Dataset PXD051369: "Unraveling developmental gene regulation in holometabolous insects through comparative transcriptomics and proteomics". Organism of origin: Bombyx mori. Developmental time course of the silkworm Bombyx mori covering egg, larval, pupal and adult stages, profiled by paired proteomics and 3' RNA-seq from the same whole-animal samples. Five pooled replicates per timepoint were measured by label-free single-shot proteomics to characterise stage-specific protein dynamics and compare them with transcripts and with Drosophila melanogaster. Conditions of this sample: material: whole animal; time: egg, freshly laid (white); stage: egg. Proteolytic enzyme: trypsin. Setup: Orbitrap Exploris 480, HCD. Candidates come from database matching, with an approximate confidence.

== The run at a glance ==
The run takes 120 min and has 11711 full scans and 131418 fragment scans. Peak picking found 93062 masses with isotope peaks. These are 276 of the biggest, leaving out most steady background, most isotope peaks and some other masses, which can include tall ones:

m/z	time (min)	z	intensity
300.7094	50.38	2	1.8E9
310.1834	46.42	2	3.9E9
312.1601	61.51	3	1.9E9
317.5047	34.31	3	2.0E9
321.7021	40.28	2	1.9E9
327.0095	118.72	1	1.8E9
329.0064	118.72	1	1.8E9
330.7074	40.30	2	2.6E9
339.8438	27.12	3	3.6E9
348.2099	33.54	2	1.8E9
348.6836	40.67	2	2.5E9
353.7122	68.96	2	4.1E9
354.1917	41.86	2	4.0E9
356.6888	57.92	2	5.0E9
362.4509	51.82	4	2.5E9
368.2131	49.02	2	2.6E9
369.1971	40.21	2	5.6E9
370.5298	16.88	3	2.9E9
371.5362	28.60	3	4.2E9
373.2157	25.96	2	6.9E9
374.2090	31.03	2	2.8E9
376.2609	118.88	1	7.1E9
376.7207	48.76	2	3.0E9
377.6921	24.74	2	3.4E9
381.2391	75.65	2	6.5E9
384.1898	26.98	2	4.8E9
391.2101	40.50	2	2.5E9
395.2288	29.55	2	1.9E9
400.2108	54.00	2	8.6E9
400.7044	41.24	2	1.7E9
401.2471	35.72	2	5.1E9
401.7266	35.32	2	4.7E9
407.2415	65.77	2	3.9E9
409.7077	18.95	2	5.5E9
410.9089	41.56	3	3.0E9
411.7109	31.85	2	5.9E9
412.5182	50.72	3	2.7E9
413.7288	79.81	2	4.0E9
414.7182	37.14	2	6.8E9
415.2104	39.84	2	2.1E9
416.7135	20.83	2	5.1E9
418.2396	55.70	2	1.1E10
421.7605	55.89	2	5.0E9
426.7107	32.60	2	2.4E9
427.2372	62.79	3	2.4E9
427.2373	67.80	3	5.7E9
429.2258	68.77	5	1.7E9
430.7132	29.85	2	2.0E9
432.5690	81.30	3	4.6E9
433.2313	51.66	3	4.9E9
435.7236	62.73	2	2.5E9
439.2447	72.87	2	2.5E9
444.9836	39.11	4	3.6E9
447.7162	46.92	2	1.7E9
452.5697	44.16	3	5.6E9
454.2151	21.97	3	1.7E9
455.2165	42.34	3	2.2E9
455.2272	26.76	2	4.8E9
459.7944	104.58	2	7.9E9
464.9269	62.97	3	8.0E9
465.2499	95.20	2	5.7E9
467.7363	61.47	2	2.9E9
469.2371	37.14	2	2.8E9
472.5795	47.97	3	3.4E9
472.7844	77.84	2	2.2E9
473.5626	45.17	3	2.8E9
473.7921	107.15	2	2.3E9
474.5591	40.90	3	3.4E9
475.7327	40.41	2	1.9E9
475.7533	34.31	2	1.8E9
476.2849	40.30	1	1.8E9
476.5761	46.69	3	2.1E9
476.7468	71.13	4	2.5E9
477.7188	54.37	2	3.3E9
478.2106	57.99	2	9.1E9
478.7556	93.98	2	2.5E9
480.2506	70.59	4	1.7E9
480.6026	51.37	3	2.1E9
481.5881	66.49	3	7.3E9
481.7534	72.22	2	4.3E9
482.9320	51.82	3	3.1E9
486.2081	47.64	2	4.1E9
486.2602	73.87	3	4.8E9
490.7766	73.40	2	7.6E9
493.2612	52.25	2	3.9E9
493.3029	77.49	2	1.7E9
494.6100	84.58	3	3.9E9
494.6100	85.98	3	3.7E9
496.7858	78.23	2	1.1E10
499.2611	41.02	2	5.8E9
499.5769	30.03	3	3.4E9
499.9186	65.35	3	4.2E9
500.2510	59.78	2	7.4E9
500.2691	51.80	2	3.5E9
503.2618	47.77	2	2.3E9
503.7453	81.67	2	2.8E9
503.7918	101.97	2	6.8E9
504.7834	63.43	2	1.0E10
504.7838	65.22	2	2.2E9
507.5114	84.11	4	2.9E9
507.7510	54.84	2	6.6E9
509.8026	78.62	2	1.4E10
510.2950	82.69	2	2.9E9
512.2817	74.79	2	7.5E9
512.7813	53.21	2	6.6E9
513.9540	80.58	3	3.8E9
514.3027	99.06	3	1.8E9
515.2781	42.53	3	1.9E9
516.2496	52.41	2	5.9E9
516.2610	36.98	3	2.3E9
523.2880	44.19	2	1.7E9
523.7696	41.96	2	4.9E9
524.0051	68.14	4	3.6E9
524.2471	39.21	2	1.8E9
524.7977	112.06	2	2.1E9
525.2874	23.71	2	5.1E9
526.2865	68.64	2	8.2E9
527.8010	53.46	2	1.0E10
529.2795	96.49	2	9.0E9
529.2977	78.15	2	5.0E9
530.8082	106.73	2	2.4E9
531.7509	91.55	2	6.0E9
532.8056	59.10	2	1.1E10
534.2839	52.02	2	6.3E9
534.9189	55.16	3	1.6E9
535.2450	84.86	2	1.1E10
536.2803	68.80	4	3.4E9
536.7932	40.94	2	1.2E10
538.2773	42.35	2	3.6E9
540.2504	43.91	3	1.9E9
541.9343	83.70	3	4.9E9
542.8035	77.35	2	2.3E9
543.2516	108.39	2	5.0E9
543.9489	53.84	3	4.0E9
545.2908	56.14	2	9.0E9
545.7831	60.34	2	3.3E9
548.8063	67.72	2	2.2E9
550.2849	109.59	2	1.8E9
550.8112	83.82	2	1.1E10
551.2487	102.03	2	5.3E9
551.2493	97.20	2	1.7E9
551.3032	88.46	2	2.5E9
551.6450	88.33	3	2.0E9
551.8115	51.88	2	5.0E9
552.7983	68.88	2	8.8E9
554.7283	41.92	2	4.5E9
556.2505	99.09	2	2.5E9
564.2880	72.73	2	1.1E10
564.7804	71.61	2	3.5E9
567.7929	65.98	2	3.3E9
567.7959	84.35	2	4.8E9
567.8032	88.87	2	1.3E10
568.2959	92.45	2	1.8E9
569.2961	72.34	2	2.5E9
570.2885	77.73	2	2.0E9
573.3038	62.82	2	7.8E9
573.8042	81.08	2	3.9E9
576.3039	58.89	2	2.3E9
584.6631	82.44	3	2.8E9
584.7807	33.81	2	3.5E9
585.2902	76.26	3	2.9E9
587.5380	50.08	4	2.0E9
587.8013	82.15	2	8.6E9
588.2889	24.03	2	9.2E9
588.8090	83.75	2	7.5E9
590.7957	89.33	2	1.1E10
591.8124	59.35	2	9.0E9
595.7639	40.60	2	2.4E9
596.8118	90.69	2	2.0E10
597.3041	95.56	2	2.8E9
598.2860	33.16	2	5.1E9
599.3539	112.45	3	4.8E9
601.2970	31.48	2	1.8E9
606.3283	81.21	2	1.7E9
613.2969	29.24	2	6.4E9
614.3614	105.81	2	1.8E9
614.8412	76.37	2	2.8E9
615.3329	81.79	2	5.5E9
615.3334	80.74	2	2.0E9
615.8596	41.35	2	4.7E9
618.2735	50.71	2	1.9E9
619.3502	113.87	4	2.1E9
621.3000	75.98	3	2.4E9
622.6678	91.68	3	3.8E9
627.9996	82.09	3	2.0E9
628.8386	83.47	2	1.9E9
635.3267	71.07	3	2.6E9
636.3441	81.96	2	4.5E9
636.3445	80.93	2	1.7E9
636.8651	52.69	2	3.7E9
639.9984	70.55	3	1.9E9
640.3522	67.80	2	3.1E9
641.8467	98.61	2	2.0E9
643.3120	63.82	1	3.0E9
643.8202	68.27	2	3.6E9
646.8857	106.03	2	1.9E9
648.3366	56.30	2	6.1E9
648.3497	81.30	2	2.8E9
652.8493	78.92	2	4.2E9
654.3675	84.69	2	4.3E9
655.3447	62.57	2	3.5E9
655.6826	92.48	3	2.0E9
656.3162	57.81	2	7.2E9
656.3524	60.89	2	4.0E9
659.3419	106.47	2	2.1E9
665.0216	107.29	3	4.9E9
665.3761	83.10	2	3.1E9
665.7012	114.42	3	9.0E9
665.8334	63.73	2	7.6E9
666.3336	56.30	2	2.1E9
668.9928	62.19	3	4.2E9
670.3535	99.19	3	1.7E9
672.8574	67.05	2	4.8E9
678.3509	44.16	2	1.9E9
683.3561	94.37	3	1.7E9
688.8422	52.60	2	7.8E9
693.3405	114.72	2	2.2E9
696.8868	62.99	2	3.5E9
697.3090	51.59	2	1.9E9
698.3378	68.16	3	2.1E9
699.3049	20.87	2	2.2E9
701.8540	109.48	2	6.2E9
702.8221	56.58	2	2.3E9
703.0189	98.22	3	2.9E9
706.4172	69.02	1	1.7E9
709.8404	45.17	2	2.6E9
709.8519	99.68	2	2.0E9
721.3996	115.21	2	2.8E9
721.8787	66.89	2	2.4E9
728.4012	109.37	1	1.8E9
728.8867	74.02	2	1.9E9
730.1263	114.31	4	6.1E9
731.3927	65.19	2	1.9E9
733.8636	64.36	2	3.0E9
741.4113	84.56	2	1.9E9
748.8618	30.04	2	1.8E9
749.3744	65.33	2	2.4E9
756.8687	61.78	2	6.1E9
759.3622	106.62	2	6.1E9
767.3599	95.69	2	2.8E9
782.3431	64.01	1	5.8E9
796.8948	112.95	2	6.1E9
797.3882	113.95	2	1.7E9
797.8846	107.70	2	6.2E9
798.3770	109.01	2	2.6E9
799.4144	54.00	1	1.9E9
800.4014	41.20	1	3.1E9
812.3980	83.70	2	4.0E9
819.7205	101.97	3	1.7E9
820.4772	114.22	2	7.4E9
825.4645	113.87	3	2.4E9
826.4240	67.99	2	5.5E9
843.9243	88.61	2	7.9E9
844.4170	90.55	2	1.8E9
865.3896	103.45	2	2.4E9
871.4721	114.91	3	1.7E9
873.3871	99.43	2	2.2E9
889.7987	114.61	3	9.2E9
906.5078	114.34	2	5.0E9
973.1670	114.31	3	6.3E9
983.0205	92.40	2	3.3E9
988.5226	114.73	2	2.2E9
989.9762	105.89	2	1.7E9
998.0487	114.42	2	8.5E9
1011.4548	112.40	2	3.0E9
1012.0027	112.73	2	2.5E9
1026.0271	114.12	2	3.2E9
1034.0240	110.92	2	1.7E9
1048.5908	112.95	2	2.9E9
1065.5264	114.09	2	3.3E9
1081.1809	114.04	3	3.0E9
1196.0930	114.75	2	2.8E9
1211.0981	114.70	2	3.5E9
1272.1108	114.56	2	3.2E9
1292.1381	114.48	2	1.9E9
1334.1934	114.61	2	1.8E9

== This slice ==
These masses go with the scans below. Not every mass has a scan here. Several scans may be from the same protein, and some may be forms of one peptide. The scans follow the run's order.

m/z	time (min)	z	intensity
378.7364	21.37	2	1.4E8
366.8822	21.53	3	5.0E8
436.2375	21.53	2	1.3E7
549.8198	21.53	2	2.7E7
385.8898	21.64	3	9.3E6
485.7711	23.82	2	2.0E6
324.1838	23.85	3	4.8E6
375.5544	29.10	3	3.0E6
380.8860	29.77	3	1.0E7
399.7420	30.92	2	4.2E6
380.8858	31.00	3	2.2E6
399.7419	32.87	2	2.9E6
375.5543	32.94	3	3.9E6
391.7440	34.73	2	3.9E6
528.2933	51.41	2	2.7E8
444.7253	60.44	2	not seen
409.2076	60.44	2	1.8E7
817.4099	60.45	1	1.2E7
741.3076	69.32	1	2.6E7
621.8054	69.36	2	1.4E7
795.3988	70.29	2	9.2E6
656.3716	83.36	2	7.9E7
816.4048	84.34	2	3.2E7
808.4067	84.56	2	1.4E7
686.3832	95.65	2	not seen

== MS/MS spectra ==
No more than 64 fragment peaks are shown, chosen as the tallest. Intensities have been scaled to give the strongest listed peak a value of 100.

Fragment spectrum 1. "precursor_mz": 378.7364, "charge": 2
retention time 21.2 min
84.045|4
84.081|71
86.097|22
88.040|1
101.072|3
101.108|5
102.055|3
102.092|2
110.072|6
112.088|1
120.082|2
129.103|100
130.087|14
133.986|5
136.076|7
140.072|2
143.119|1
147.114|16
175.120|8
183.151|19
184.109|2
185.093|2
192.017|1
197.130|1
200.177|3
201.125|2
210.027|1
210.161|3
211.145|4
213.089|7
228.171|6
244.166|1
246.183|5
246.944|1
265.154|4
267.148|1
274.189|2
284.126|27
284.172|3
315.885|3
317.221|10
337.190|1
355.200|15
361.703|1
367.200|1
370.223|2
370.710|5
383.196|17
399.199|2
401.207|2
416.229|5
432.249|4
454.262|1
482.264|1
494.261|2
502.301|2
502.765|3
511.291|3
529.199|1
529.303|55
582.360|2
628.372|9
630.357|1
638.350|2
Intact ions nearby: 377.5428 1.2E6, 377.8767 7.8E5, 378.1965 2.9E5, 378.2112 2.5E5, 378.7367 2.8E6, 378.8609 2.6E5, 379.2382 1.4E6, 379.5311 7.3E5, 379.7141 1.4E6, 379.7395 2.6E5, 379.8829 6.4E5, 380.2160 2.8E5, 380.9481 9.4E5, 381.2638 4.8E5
Putative peptide: KVPDAVK 99%
Explained peaks: 147.114 y1; 246.183 y2; 317.221 y3; 432.249 y4; 529.303 y5; 265.154 y5^2; 628.372 y6; 228.171 b2; 511.291 b5; 129.103 y1-18; 130.087 y1-17; 210.161 b2-18; 211.145 b2-17; 494.261 b5-17; 101.108 a1; 200.177 a2; 370.223 prec-17^2; 284.126 int. PDA; 383.196 int. VPDA; 84.081 imm(K-17); 88.040 imm(D)

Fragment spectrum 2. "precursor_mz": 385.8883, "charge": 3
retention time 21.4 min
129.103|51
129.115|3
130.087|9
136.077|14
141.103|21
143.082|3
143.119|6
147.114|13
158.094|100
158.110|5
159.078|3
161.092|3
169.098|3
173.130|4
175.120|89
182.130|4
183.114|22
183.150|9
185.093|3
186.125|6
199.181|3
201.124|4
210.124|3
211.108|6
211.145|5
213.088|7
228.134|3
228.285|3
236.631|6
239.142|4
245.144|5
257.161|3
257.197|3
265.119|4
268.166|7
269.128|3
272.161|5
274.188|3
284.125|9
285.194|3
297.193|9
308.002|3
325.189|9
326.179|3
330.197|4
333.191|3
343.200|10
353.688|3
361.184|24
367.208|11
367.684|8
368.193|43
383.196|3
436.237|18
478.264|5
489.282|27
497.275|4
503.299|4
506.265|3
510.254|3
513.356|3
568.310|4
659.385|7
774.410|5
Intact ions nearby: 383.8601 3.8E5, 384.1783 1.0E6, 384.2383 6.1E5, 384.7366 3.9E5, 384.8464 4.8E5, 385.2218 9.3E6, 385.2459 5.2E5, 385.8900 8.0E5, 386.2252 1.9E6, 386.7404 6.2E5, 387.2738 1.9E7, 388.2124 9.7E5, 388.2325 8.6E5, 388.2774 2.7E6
Putative peptide: K[Carbamidomethyl]VPDAVKGER 85%
Explained peaks: 175.120 y1; 361.184 y3; 489.282 y4; 245.144 y4^2; 659.385 y6; 330.197 y6^2; 774.410 y7; 436.237 y8^2; 285.194 b2; 497.275 b4; 568.310 b5; 158.094 y1-17; 236.631 y4-17^2; 268.166 b2-17; 183.114 b3-17^2; 325.189 b6-18^2; 257.197 a2; 185.093 int. PD-28; 186.125 int. KG; 213.088 int. PD; 284.125 int. PDA; 383.196 int. VPDA; 129.115 imm(R)

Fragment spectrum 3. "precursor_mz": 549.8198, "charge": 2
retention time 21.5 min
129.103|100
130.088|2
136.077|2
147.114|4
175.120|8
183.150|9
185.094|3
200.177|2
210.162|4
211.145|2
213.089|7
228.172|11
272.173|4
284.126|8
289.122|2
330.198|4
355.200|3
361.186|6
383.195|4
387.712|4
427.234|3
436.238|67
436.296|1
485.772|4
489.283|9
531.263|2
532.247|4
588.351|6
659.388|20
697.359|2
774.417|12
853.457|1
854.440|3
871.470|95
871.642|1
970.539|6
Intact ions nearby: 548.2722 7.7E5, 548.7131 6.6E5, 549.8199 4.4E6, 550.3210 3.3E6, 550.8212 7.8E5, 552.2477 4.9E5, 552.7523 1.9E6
Relative to scan 2, the neutral mass is about 57.02 Da lighter. Shared peaks include scan 2's y1, y3, y4, y6, y6^2, y7 and y8^2. Shifted by that mass: scan 2's b2 to 228.172.
Putative peptide: KVPDAVKGER 99%
Explained peaks: 175.120 y1; 361.186 y3; 489.283 y4; 588.351 y5; 659.388 y6; 330.198 y6^2; 774.417 y7; 387.712 y7^2; 871.470 y8; 436.238 y8^2; 970.539 y9; 485.772 y9^2; 228.172 b2; 853.457 y8-18; 854.440 y8-17; 427.234 y8-18^2; 210.162 b2-18; 211.145 b2-17; 200.177 a2; 185.094 int. PD-28; 213.089 int. PD; 284.126 int. PDA; 383.195 int. VPDA

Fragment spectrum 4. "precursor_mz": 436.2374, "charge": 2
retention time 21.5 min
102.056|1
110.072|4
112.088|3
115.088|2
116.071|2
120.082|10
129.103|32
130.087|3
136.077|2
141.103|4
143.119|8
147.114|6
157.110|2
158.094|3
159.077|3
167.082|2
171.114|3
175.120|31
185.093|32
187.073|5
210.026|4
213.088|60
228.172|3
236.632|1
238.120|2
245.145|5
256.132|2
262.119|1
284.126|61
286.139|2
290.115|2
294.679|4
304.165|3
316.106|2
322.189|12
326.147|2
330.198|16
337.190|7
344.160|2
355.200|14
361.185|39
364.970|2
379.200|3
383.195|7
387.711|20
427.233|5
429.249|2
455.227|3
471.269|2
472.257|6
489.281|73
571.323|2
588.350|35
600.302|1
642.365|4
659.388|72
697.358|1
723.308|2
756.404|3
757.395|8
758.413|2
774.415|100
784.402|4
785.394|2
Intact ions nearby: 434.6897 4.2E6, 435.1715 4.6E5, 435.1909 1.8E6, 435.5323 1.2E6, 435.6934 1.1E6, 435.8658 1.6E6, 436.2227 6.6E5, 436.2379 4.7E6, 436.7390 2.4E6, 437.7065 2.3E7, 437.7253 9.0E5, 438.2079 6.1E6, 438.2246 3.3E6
Compared with scan 3, this peptide measures about 227.16 Da lighter. The two peak together, so the shorter may have broken off the longer in the ion source. Shared peaks include that scan's y1, y3, y4, y5, y6, y6^2, y7 and y7^2.
Putative peptide: PDAVKGER 99%
Explained peaks: 175.120 y1; 304.165 y2; 361.185 y3; 489.281 y4; 245.145 y4^2; 588.350 y5; 294.679 y5^2; 659.388 y6; 330.198 y6^2; 774.415 y7; 387.711 y7^2; 213.088 b2; 284.126 b3; 383.195 b4; 697.358 b7; 157.110 y1-18; 158.094 y1-17; 344.160 y3-17; 471.269 y4-18; 472.257 y4-17; 236.632 y4-17^2; 571.323 y5-17; 642.365 y6-17; 756.404 y7-18; 757.395 y7-17; 379.200 y7-17^2; 185.093 a2; 256.132 a3; 355.200 a4; 427.233 prec-18^2; 143.119 int. AV-28; 159.077 int. DA-28; 171.114 int. AV; 187.073 int. DA; 228.172 int. VK; 286.139 int. DAV; 102.056 imm(E); 112.088 imm(R-17)

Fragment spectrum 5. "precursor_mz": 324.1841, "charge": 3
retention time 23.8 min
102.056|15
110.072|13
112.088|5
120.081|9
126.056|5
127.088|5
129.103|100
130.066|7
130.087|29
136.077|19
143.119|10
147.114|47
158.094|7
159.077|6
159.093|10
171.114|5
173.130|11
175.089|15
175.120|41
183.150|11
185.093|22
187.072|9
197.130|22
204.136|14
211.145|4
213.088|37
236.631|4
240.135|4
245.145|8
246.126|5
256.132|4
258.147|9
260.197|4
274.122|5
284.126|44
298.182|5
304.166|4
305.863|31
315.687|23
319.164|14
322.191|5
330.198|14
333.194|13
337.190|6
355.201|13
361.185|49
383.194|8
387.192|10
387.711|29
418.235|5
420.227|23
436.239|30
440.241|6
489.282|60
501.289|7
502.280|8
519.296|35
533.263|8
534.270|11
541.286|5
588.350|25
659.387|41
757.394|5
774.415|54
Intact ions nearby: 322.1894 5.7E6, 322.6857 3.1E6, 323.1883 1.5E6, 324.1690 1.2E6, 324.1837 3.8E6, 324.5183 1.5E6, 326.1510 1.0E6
Against scan 4, this peptide measures about 99.07 Da heavier. Shared peaks include that scan's y3, y4, y4^2, y5, y6, y6^2, y7 and y7^2. Moved by the same mass: scan 4's b3 to 383.194 (b4 here).
Putative peptide: VPDAVKGER 99%
Explained peaks: 175.120 y1; 304.166 y2; 361.185 y3; 489.282 y4; 245.145 y4^2; 588.350 y5; 659.387 y6; 330.198 y6^2; 774.415 y7; 387.711 y7^2; 436.239 y8^2; 197.130 b2; 383.194 b4; 158.094 y1-17; 236.631 y4-17^2; 757.394 y7-17; 355.201 a4; 284.126 int. PDA; 102.056 imm(E); 112.088 imm(R-17)

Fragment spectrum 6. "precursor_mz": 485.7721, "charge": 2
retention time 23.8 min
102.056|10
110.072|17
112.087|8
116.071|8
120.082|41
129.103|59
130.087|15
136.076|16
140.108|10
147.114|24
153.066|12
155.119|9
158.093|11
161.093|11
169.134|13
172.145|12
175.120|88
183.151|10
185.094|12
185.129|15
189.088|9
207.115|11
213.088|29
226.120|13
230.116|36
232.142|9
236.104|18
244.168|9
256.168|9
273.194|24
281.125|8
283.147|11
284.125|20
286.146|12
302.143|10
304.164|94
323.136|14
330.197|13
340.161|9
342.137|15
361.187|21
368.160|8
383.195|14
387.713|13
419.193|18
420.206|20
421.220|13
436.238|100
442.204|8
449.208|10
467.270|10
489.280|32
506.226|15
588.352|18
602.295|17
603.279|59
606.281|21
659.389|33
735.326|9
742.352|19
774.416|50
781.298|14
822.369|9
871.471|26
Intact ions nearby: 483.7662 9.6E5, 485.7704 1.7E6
Same neutral mass as scan 5, in a different charge state and at about the same time. The peaks in common include scan 5's y3, y4, y5, y6, y6^2, y7, y7^2 and y8^2.
Putative peptide: VPDAVKGER 99%
Explained peaks: 175.120 y1; 304.164 y2; 361.187 y3; 489.280 y4; 588.352 y5; 659.389 y6; 330.197 y6^2; 774.416 y7; 387.713 y7^2; 871.471 y8; 436.238 y8^2; 383.195 b4; 158.093 y1-17; 169.134 a2; 185.094 int. PD-28; 213.088 int. PD; 284.125 int. PDA; 102.056 imm(E); 112.087 imm(R-17)

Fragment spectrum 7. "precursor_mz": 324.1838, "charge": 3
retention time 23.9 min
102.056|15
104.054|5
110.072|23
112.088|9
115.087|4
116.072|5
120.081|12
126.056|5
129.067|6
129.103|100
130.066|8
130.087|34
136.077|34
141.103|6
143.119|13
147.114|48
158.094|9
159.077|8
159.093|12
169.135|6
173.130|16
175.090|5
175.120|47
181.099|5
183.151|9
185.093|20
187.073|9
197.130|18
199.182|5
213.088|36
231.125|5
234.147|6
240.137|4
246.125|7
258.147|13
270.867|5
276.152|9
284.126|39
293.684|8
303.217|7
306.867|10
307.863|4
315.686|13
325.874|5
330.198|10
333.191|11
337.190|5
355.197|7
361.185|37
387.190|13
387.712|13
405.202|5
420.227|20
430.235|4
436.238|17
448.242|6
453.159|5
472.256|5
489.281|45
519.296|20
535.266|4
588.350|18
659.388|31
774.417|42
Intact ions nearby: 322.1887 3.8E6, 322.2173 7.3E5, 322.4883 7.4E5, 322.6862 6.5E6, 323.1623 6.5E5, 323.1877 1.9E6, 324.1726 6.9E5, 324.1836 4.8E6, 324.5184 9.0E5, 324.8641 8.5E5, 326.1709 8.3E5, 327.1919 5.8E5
The same neutral mass as scan 6, in a different charge state and at about the same time. The peaks in common include that scan's y3, y4, y5, y6, y6^2, y7, y7^2 and y8^2.
Putative peptide: VPDAVKGER 99%
Explained peaks: 175.120 y1; 361.185 y3; 489.281 y4; 588.350 y5; 659.388 y6; 330.198 y6^2; 774.417 y7; 387.712 y7^2; 436.238 y8^2; 197.130 b2; 158.094 y1-17; 472.256 y4-17; 169.135 a2; 284.126 int. PDA; 102.056 imm(E); 112.088 imm(R-17)

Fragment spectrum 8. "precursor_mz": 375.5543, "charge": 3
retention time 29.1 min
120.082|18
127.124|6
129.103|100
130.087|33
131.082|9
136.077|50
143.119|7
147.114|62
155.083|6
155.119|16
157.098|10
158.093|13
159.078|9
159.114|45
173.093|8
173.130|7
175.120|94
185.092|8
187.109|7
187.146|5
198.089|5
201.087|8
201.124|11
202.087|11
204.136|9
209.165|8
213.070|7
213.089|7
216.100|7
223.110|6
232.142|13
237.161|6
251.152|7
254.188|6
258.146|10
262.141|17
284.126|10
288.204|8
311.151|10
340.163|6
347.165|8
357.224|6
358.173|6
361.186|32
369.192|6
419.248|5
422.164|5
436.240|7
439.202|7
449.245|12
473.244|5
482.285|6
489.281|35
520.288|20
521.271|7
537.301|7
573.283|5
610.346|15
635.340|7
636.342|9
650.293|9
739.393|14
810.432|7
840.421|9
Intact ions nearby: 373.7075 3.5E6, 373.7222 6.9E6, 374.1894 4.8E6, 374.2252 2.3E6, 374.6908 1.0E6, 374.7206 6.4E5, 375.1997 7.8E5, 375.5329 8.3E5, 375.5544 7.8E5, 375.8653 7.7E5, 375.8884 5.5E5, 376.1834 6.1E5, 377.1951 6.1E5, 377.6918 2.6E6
Compared with scan 3, this peptide measures about 26.02 Da heavier. The peaks in common include scan 3's y1, y3, y4 and y8^2. Shifted by that mass: scan 3's b2 to 254.188.
Putative peptide: [Delta:H(2)C(2)]-KVPDAVKGER 60%
Explained peaks: 175.120 y1; 361.186 y3; 489.281 y4; 436.240 y8^2; 155.119 b1; 254.188 b2; 537.301 b5; 158.093 y1-17; 237.161 b2-17; 449.245 b4-17; 127.124 a1; 284.126 int. PDA

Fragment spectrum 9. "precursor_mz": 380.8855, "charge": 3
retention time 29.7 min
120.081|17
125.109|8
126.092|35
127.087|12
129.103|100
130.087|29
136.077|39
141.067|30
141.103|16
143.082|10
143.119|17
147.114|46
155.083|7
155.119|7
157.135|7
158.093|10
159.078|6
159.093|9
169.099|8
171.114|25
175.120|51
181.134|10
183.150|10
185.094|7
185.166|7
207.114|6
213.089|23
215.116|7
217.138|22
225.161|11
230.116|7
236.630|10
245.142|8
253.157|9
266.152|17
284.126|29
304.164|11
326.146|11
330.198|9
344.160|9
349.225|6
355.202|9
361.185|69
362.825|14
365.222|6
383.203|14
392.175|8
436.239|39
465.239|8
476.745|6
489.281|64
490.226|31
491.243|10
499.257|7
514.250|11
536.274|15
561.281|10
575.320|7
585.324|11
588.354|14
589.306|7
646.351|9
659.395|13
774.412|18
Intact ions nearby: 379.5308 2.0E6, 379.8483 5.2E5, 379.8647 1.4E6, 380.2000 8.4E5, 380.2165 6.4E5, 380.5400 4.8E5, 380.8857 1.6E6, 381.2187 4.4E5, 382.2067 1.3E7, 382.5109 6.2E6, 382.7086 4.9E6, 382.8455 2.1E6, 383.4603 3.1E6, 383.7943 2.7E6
Relative to scan 2, this peptide measures about 15.01 Da lighter. Shared peaks include that scan's y1, y3, y4, y4^2, y6, y6^2, y7 and y8^2.
Putative peptide: [Acetyl]-KVPDAVKGER 85%
Explained peaks: 175.120 y1; 304.164 y2; 361.185 y3; 489.281 y4; 245.142 y4^2; 588.354 y5; 659.395 y6; 330.198 y6^2; 774.412 y7; 436.239 y8^2; 171.114 b1; 158.093 y1-17; 344.160 y3-17; 236.630 y4-17^2; 253.157 b2-17; 349.225 b3-18; 465.239 b4-17; 536.274 b5-17; 143.119 a1; 284.126 int. PDA

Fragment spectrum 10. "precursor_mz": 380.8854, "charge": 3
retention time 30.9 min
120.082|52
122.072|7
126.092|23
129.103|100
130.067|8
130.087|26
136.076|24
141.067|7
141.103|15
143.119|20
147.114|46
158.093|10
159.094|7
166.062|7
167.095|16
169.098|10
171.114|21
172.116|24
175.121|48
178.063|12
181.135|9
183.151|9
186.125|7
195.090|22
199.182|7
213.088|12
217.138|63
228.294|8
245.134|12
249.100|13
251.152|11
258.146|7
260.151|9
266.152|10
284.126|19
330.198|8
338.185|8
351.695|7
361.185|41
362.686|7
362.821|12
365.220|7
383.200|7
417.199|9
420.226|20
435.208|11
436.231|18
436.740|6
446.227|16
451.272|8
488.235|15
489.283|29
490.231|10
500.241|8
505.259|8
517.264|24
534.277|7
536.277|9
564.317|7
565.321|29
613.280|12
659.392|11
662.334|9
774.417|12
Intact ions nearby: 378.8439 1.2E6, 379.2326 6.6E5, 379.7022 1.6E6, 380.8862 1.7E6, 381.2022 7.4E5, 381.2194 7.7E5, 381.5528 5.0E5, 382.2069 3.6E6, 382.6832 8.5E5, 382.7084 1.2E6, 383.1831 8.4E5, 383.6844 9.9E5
Same precursor as scan 9. Shared peaks include scan 9's b1, y1, y3, y4, y6, y6^2 and y7.
Putative peptide: [Acetyl]-KVPDAVKGER 55%; else K[Acetyl]VPDAVKGER 10%
Explained peaks for the first candidate: 175.121 y1; 361.185 y3; 489.283 y4; 659.392 y6; 330.198 y6^2; 774.417 y7; 171.114 b1; 158.093 y1-17; 536.277 b5-17; 143.119 a1; 284.126 int. PDA

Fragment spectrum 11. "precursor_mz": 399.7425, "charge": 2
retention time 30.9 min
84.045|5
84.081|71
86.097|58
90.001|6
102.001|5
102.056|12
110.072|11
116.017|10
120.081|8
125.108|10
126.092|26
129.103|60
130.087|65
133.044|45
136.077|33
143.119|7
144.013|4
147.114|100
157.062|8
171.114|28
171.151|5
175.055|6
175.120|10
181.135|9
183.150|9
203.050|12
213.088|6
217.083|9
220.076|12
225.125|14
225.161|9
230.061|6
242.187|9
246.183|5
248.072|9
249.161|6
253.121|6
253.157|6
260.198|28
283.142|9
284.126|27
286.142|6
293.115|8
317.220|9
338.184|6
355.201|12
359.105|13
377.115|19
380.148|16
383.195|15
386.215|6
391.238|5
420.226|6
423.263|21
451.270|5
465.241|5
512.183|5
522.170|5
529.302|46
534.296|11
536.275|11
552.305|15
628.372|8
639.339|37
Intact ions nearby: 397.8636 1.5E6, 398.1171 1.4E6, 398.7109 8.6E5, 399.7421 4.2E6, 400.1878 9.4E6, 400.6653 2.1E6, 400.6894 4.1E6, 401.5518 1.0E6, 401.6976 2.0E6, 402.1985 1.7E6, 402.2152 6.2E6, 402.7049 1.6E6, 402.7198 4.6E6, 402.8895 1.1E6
Against scan 1, this peptide measures about 42.01 Da heavier. Shared peaks include that scan's y1, y2, y3, y5 and y6.
Putative peptide: [Acetyl]-KVPDAVK 90%
Explained peaks: 147.114 y1; 246.183 y2; 317.220 y3; 529.302 y5; 628.372 y6; 171.114 b1; 129.103 y1-18; 130.087 y1-17; 253.157 b2-17; 465.241 b4-17; 536.275 b5-17; 143.119 a1; 242.187 a2; 284.126 int. PDA; 286.142 int. DAV; 383.195 int. VPDA; 84.081 imm(K-17)

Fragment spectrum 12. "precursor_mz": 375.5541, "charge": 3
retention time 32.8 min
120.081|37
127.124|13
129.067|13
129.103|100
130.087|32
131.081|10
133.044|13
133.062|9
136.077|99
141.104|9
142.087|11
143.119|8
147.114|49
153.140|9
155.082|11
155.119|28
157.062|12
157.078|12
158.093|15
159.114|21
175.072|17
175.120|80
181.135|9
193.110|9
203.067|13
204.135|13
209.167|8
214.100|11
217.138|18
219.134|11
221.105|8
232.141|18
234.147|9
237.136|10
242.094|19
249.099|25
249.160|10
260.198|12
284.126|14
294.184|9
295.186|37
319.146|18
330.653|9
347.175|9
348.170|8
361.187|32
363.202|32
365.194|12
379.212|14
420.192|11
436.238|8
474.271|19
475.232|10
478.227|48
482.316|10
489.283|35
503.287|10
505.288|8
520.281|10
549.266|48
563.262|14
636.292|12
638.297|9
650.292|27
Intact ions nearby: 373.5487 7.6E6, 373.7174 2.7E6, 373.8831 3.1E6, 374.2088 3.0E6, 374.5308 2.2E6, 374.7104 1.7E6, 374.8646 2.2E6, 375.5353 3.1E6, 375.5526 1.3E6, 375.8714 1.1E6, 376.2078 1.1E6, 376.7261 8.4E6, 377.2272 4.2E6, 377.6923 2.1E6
Putative peptide: [Delta:H(2)C(2)]-KVPDAVKGER 25%
Explained peaks: 175.120 y1; 361.187 y3; 489.283 y4; 436.238 y8^2; 155.119 b1; 158.093 y1-17; 520.281 b5-17; 127.124 a1

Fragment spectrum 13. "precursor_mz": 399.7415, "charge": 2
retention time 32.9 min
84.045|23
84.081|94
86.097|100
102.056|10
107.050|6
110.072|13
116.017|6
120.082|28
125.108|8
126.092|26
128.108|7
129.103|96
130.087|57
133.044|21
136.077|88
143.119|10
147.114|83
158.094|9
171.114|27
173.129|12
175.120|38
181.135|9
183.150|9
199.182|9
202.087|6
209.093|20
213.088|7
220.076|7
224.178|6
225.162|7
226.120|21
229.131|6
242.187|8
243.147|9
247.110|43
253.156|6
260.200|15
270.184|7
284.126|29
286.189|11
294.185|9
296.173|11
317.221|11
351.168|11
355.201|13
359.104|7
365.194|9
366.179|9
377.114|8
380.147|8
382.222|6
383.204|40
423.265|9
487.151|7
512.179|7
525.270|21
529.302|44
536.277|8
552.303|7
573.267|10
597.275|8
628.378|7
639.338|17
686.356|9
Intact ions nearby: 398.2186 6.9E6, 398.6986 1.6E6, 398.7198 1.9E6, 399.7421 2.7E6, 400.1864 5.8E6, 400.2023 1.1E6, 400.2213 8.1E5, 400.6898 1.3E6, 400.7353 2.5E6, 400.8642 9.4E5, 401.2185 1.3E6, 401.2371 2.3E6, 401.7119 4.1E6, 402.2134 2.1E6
Same precursor as scan 11, but 2 min later. The peaks in common include scan 11's b1, y1, y3 and y5.
Putative peptide: [Acetyl]-KVPDAVK 75%; else K[Acetyl]VPDAVK 10%
Explained peaks for the first candidate: 147.114 y1; 317.221 y3; 529.302 y5; 171.114 b1; 270.184 b2; 129.103 y1-18; 130.087 y1-17; 253.156 b2-17; 536.277 b5-17; 143.119 a1; 242.187 a2; 284.126 int. PDA; 84.081 imm(K-17)

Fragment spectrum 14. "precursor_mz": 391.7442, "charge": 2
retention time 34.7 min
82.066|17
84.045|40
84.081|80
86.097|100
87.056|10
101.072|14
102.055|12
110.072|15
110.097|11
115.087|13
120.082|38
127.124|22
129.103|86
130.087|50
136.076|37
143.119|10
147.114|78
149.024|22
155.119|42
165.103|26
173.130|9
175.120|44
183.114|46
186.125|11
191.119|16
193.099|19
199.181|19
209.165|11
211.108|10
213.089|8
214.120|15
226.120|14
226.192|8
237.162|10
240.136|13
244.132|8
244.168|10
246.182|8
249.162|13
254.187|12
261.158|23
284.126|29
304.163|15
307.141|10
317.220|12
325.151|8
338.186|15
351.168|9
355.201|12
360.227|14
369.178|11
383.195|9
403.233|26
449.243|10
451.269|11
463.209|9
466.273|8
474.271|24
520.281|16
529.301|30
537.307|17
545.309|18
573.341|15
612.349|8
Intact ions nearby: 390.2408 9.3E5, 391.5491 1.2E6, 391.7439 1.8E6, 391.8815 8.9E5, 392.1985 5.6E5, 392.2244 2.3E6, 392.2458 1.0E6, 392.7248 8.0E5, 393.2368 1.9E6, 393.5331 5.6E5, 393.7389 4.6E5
Relative to scan 1, this peptide measures about 26.02 Da heavier. Recurring here: scan 1's y1, y2, y3 and y5. Moved by the same mass: that scan's b2 to 254.187, b5 to 537.307.
Putative peptide: [Delta:H(2)C(2)]-KVPDAVK 90%
Explained peaks: 147.114 y1; 246.182 y2; 317.220 y3; 529.301 y5; 155.119 b1; 254.187 b2; 466.273 b4; 537.307 b5; 129.103 y1-18; 130.087 y1-17; 237.162 b2-17; 449.243 b4-17; 520.281 b5-17; 127.124 a1; 226.192 a2; 284.126 int. PDA; 383.195 int. VPDA; 84.081 imm(K-17)

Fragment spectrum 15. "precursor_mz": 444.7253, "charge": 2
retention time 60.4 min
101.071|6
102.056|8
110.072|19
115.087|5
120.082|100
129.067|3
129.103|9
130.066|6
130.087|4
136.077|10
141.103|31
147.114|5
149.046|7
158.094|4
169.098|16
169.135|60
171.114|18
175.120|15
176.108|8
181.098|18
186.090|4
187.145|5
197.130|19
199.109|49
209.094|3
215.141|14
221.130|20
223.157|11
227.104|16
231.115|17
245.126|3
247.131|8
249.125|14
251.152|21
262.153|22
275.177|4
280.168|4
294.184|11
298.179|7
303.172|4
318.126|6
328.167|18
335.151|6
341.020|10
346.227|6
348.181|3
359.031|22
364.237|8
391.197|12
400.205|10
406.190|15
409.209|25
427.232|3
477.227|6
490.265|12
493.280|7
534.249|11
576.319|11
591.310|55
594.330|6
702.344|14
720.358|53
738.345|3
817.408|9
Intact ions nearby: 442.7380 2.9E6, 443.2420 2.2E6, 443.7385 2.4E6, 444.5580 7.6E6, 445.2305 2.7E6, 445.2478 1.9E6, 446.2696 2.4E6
Putative peptide: APETVESR 99%
Explained peaks: 175.120 y1; 262.153 y2; 391.197 y3; 490.265 y4; 591.310 y5; 720.358 y6; 817.408 y7; 409.209 y7^2; 169.098 b2; 158.094 y1-17; 245.126 y2-17; 702.344 y6-18; 400.205 y7-18^2; 141.103 a2; 102.056 imm(E)

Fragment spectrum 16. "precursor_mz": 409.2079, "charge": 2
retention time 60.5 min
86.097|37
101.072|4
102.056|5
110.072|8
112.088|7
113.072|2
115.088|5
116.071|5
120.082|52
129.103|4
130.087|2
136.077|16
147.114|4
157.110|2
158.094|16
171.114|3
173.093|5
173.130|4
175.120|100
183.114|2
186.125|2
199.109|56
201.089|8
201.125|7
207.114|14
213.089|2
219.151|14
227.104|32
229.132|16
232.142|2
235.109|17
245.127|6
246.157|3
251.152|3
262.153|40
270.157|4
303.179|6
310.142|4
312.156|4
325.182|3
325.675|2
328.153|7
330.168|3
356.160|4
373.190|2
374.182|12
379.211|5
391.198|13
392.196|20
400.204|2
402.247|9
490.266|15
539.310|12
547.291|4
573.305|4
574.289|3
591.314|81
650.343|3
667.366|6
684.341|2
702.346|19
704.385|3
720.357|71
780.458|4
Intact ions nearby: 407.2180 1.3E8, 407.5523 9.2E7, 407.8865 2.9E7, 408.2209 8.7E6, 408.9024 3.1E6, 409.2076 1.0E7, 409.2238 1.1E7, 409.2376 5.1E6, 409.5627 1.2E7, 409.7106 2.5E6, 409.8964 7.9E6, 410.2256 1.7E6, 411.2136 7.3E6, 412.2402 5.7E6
Against scan 15, the neutral mass is about 71.03 Da lighter. Recurring here: that scan's y1, y2, y3, y4, y5 and y6.
Putative peptide: PETVESR 99%
Explained peaks: 175.120 y1; 262.153 y2; 391.198 y3; 490.266 y4; 591.314 y5; 720.357 y6; 227.104 b2; 328.153 b3; 157.110 y1-18; 158.094 y1-17; 245.127 y2-17; 573.305 y5-18; 574.289 y5-17; 702.346 y6-18; 310.142 b3-18; 199.109 a2; 400.204 prec-18^2; 173.130 int. TV-28; 183.114 int. TV-18; 201.125 int. TV; 312.156 int. ETV-18; 330.168 int. ETV; 102.056 imm(E); 112.088 imm(R-17)

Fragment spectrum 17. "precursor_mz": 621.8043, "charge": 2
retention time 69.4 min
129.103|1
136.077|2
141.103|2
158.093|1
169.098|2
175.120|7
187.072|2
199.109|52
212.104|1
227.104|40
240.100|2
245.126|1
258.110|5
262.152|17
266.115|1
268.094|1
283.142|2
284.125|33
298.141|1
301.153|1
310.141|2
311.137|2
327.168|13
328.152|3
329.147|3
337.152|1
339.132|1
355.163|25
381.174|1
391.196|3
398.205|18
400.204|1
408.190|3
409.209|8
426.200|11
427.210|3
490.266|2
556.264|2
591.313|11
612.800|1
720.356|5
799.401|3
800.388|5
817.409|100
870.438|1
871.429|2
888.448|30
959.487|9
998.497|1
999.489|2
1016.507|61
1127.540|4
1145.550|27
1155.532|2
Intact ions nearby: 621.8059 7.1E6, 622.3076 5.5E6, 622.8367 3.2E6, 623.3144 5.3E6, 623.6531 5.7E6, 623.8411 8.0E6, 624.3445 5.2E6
Compared with scan 15, the neutral mass is about 354.16 Da heavier. Recurring here: that scan's y1, y2, y3, y4, y5, y6, y7 and y7^2.
Putative peptide: PEGAAPETVESR 99%
Explained peaks: 175.120 y1; 262.152 y2; 391.196 y3; 490.266 y4; 591.313 y5; 720.356 y6; 817.409 y7; 409.209 y7^2; 888.448 y8; 959.487 y9; 1016.507 y10; 1145.550 y11; 227.104 b2; 284.125 b3; 355.163 b4; 426.200 b5; 158.093 y1-17; 245.126 y2-17; 799.401 y7-18; 800.388 y7-17; 400.204 y7-18^2; 870.438 y8-18; 871.429 y8-17; 998.497 y10-18; 999.489 y10-17; 1127.540 y11-18; 266.115 b3-18; 337.152 b4-18; 408.190 b5-18; 199.109 a2; 327.168 a4; 398.205 a5; 612.800 prec-18^2; 141.103 int. AP-28; 169.098 int. AP; 187.072 int. EG; 240.100 int. EGA-18; 258.110 int. EGA; 298.141 int. APE; 310.141 int. PET-18; 328.152 int. PET; 329.147 int. EGAA; 556.264 int. PETVE

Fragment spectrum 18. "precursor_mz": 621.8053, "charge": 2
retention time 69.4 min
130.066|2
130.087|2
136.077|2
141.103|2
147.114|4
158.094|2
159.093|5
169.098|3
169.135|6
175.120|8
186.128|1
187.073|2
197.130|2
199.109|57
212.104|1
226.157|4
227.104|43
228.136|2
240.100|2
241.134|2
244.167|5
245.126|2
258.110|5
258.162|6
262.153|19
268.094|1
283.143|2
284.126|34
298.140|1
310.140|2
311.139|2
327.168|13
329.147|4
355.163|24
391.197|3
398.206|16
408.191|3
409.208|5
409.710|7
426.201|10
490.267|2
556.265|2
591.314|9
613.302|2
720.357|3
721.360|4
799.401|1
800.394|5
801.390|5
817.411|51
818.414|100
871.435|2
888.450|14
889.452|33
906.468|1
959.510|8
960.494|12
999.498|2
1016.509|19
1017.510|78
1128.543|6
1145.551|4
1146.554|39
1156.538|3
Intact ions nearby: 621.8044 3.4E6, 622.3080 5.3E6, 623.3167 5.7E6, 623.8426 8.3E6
Same precursor as scan 17 and at about the same time. Shared peaks include scan 17's y4, y5, y6, y7, y7^2, y8, y10 and y11.
Putative peptide: PEGAAPETVESR 99%
Explained peaks: 175.120 y1; 262.153 y2; 391.197 y3; 490.267 y4; 591.314 y5; 720.357 y6; 817.411 y7; 409.208 y7^2; 888.450 y8; 1016.509 y10; 1145.551 y11; 227.104 b2; 284.126 b3; 355.163 b4; 426.201 b5; 158.094 y1-17; 245.126 y2-17; 799.401 y7-18; 408.191 b5-18; 199.109 a2; 327.168 a4; 398.206 a5; 141.103 int. AP-28; 169.098 int. AP; 187.073 int. EG; 240.100 int. EGA-18; 258.110 int. EGA; 298.140 int. APE; 329.147 int. EGAA; 556.265 int. PETVE

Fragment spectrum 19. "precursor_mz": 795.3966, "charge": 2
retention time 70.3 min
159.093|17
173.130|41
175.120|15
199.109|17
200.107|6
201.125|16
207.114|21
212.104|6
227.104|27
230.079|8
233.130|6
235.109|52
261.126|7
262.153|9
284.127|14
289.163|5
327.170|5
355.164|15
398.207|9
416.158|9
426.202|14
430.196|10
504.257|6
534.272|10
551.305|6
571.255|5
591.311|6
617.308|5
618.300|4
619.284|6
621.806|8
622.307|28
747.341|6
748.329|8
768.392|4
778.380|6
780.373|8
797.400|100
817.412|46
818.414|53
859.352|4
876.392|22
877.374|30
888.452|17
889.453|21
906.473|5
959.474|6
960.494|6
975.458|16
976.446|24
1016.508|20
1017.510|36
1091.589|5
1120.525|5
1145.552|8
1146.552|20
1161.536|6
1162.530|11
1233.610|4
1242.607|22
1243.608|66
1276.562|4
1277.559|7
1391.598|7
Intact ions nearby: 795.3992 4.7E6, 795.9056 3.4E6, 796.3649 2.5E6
Compared with scan 18, this peptide measures about 347.18 Da heavier. Shared peaks include that scan's y1, y2, y5, y7, y8, y10 and y11.
Putative peptide: YALPEGAAPETVESR 99%
Explained peaks: 175.120 y1; 262.153 y2; 591.311 y5; 817.412 y7; 888.452 y8; 1016.508 y10; 1145.552 y11; 1242.607 y12; 621.806 y12^2; 235.109 b2; 207.114 a2; 284.127 int. PEG; 355.164 int. PEGA; 426.202 int. PEGAA
Probably co-isolated: SINDWVEENTNNR, charge 2, m/z 795.86; its peaks: 201.125 b2; 289.163 y2; 430.196 b4; 504.257 y4; 618.300 y5; 747.341 y6; 876.392 y7; 975.458 y8; 1161.536 y9; 1276.562 y10

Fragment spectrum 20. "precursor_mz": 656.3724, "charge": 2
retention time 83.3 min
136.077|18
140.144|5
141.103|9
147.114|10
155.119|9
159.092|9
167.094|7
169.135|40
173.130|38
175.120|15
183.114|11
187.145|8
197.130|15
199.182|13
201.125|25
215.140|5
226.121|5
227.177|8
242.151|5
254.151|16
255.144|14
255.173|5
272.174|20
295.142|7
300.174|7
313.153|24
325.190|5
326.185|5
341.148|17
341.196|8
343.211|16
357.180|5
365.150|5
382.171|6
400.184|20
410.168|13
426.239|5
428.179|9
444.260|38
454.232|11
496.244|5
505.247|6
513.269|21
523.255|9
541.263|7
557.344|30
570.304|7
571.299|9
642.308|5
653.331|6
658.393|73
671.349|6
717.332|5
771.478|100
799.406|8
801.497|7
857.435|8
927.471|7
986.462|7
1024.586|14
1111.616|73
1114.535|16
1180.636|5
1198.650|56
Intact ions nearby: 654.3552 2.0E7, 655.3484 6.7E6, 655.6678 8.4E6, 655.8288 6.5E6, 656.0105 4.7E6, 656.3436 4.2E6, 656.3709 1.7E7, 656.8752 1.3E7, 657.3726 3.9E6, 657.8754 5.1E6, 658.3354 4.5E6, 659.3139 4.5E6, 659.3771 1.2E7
Putative peptide: LSSD[Dehydrated]GVLTITAPR 85%
Explained peaks: 175.120 y1; 272.174 y2; 343.211 y3; 444.260 y4; 557.344 y5; 658.393 y6; 771.478 y7; 1024.586 y10; 1111.616 y11; 1198.650 y12; 201.125 b2; 541.263 b6; 255.144 y2-17; 326.185 y3-17; 1180.636 y12-18; 183.114 b2-18; 523.255 b6-18; 173.130 a2; 513.269 a6; 187.145 int. LT-28; 197.130 int. LT-18; 215.140 int. LT; 341.148 int. SD[Dehydrated]GV

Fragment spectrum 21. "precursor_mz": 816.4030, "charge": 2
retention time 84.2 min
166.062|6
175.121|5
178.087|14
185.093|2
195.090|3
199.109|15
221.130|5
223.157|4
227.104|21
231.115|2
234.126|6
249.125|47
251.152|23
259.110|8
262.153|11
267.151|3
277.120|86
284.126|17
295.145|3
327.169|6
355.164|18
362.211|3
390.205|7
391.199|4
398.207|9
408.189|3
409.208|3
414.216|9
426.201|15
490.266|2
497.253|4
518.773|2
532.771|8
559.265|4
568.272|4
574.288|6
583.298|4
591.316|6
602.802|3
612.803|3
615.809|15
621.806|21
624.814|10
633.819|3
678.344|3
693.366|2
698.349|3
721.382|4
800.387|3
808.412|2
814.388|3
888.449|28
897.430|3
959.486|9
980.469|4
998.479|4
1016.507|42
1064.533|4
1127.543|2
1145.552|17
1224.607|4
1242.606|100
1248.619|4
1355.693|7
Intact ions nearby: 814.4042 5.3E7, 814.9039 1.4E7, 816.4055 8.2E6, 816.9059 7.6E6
Compared with scan 19, this peptide measures about 42.01 Da heavier. Recurring here: that scan's y1, y2, y5, y8, y10, y11, y12 and y12^2. Moved by the same mass: scan 19's b2 to 277.120.
Putative peptide: [Acetyl]-YALPEGAAPETVESR 80%
Explained peaks: 175.121 y1; 262.153 y2; 391.199 y3; 490.266 y4; 591.316 y5; 409.208 y7^2; 888.449 y8; 959.486 y9; 1016.507 y10; 1145.552 y11; 1242.606 y12; 621.806 y12^2; 1355.693 y13; 678.344 y13^2; 277.120 b2; 390.205 b3; 574.288 y5-17; 800.387 y7-17; 1127.543 y11-18; 612.803 y12-18^2; 259.110 b2-18; 178.087 a1; 249.125 a2; 362.211 a3; 199.109 int. PE-28; 227.104 int. PE; 284.126 int. PEG; 355.164 int. PEGA; 426.201 int. PEGAA

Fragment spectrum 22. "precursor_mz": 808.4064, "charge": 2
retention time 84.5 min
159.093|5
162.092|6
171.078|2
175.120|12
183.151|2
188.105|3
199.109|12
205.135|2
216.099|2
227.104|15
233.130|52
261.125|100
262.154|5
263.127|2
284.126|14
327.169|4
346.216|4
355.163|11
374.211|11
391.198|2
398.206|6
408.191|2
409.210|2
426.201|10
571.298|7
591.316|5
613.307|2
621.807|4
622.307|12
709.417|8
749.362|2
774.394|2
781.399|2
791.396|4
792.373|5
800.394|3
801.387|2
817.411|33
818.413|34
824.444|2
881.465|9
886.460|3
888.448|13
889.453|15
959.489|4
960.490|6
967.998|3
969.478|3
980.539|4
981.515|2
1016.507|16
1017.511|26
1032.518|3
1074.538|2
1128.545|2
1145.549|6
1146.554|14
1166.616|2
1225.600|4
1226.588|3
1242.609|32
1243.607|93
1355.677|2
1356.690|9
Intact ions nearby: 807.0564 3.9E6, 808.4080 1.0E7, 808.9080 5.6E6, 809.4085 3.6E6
Against scan 19, this peptide measures about 26.02 Da heavier. The peaks in common include that scan's y2, y5, y7, y8, y10, y11, y12 and y12^2. Moved by the same mass: that scan's b2 to 261.125.
Putative peptide: [Delta:H(2)C(2)]-YALPEGAAPETVESR 80%
Explained peaks: 175.120 y1; 262.154 y2; 391.198 y3; 591.316 y5; 817.411 y7; 409.210 y7^2; 888.448 y8; 959.489 y9; 1016.507 y10; 1145.549 y11; 1242.609 y12; 621.807 y12^2; 1355.677 y13; 261.125 b2; 374.211 b3; 1225.600 b12; 800.394 y7-17; 781.399 b8-18; 162.092 a1; 233.130 a2; 346.216 a3; 199.109 int. PE-28; 227.104 int. PE; 284.126 int. PEG; 355.163 int. PEGA; 426.201 int. PEGAA; 818.413 y7+i; 889.453 y8+i

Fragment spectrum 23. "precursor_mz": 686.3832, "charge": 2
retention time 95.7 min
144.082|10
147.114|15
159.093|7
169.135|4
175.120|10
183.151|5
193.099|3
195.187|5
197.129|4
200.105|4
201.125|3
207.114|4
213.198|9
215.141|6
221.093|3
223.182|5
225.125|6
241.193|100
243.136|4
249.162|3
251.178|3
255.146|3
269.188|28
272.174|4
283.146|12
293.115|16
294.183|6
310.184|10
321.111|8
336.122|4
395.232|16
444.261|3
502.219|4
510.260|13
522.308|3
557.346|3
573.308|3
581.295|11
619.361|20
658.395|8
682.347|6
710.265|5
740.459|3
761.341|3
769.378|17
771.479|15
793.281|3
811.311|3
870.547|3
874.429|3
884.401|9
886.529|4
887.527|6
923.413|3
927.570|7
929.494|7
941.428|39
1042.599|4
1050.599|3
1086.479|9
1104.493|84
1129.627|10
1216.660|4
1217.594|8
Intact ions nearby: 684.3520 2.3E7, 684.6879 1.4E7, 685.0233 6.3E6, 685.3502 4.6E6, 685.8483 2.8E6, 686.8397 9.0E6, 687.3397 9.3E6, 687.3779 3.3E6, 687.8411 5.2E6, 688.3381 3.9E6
Putative peptide: [Acetyl]-LSSDGVLTITAPR 40%
Explained peaks: 175.120 y1; 272.174 y2; 444.261 y4; 557.346 y5; 658.395 y6; 771.479 y7; 870.547 y8; 927.570 y9; 1042.599 y10; 1129.627 y11; 1216.660 y12; 243.136 b2; 502.219 b5; 255.146 y2-17; 225.125 b2-18; 215.141 a2

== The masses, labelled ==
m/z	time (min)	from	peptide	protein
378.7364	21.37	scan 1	KVPDAVK	Hsp20.4
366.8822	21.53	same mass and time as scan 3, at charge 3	KVPDAVKGER	Hsp20.4
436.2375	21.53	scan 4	PDAVKGER	Hsp20.4
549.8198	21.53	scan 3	KVPDAVKGER	Hsp20.4
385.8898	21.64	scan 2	K[Carbamidomethyl]VPDAVKGER	Hsp20.4
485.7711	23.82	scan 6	VPDAVKGER	Hsp20.4
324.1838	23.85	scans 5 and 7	VPDAVKGER	Hsp20.4
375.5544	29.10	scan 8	[Delta:H(2)C(2)]-KVPDAVKGER (uncertain)	Hsp20.4, if the peptide is right
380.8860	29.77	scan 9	[Acetyl]-KVPDAVKGER	Hsp20.4
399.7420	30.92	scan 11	[Acetyl]-KVPDAVK	Hsp20.4
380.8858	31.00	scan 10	[Acetyl]-KVPDAVKGER (uncertain)	Hsp20.4, if the peptide is right
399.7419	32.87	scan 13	[Acetyl]-KVPDAVK (site uncertain)	Hsp20.4
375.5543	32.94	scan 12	[Delta:H(2)C(2)]-KVPDAVKGER (only a guess)	Hsp20.4, if the peptide is right
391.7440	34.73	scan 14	[Delta:H(2)C(2)]-KVPDAVK	Hsp20.4
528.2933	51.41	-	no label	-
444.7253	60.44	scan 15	APETVESR	Hsp20.4
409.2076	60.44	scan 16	PETVESR	Hsp20.4
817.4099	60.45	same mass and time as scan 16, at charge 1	PETVESR	Hsp20.4
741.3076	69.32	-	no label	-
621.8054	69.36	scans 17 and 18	PEGAAPETVESR	Hsp20.4
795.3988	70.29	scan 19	YALPEGAAPETVESR	Hsp20.4
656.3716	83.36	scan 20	LSSD[Dehydrated]GVLTITAPR	Hsp20.4
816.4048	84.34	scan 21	[Acetyl]-YALPEGAAPETVESR (uncertain)	Hsp20.4, if the peptide is right
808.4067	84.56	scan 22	[Delta:H(2)C(2)]-YALPEGAAPETVESR (uncertain)	Hsp20.4, if the peptide is right
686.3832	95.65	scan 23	[Acetyl]-LSSDGVLTITAPR (only a guess)	Hsp20.4, if the peptide is right

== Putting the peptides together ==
- Scans 1, 2, 3, 4, 5, 6, 7, 9, 11, 13, 14, 15, 16, 17, 18, 19 and 20: 9 peptides of Heat shock protein hsp20.4 (Hsp20.4, Q9GSB6). These scans cover residues 118-155 of its 181 residues. Scans 8, 10, 12, 21, 22 and 23 may belong here too.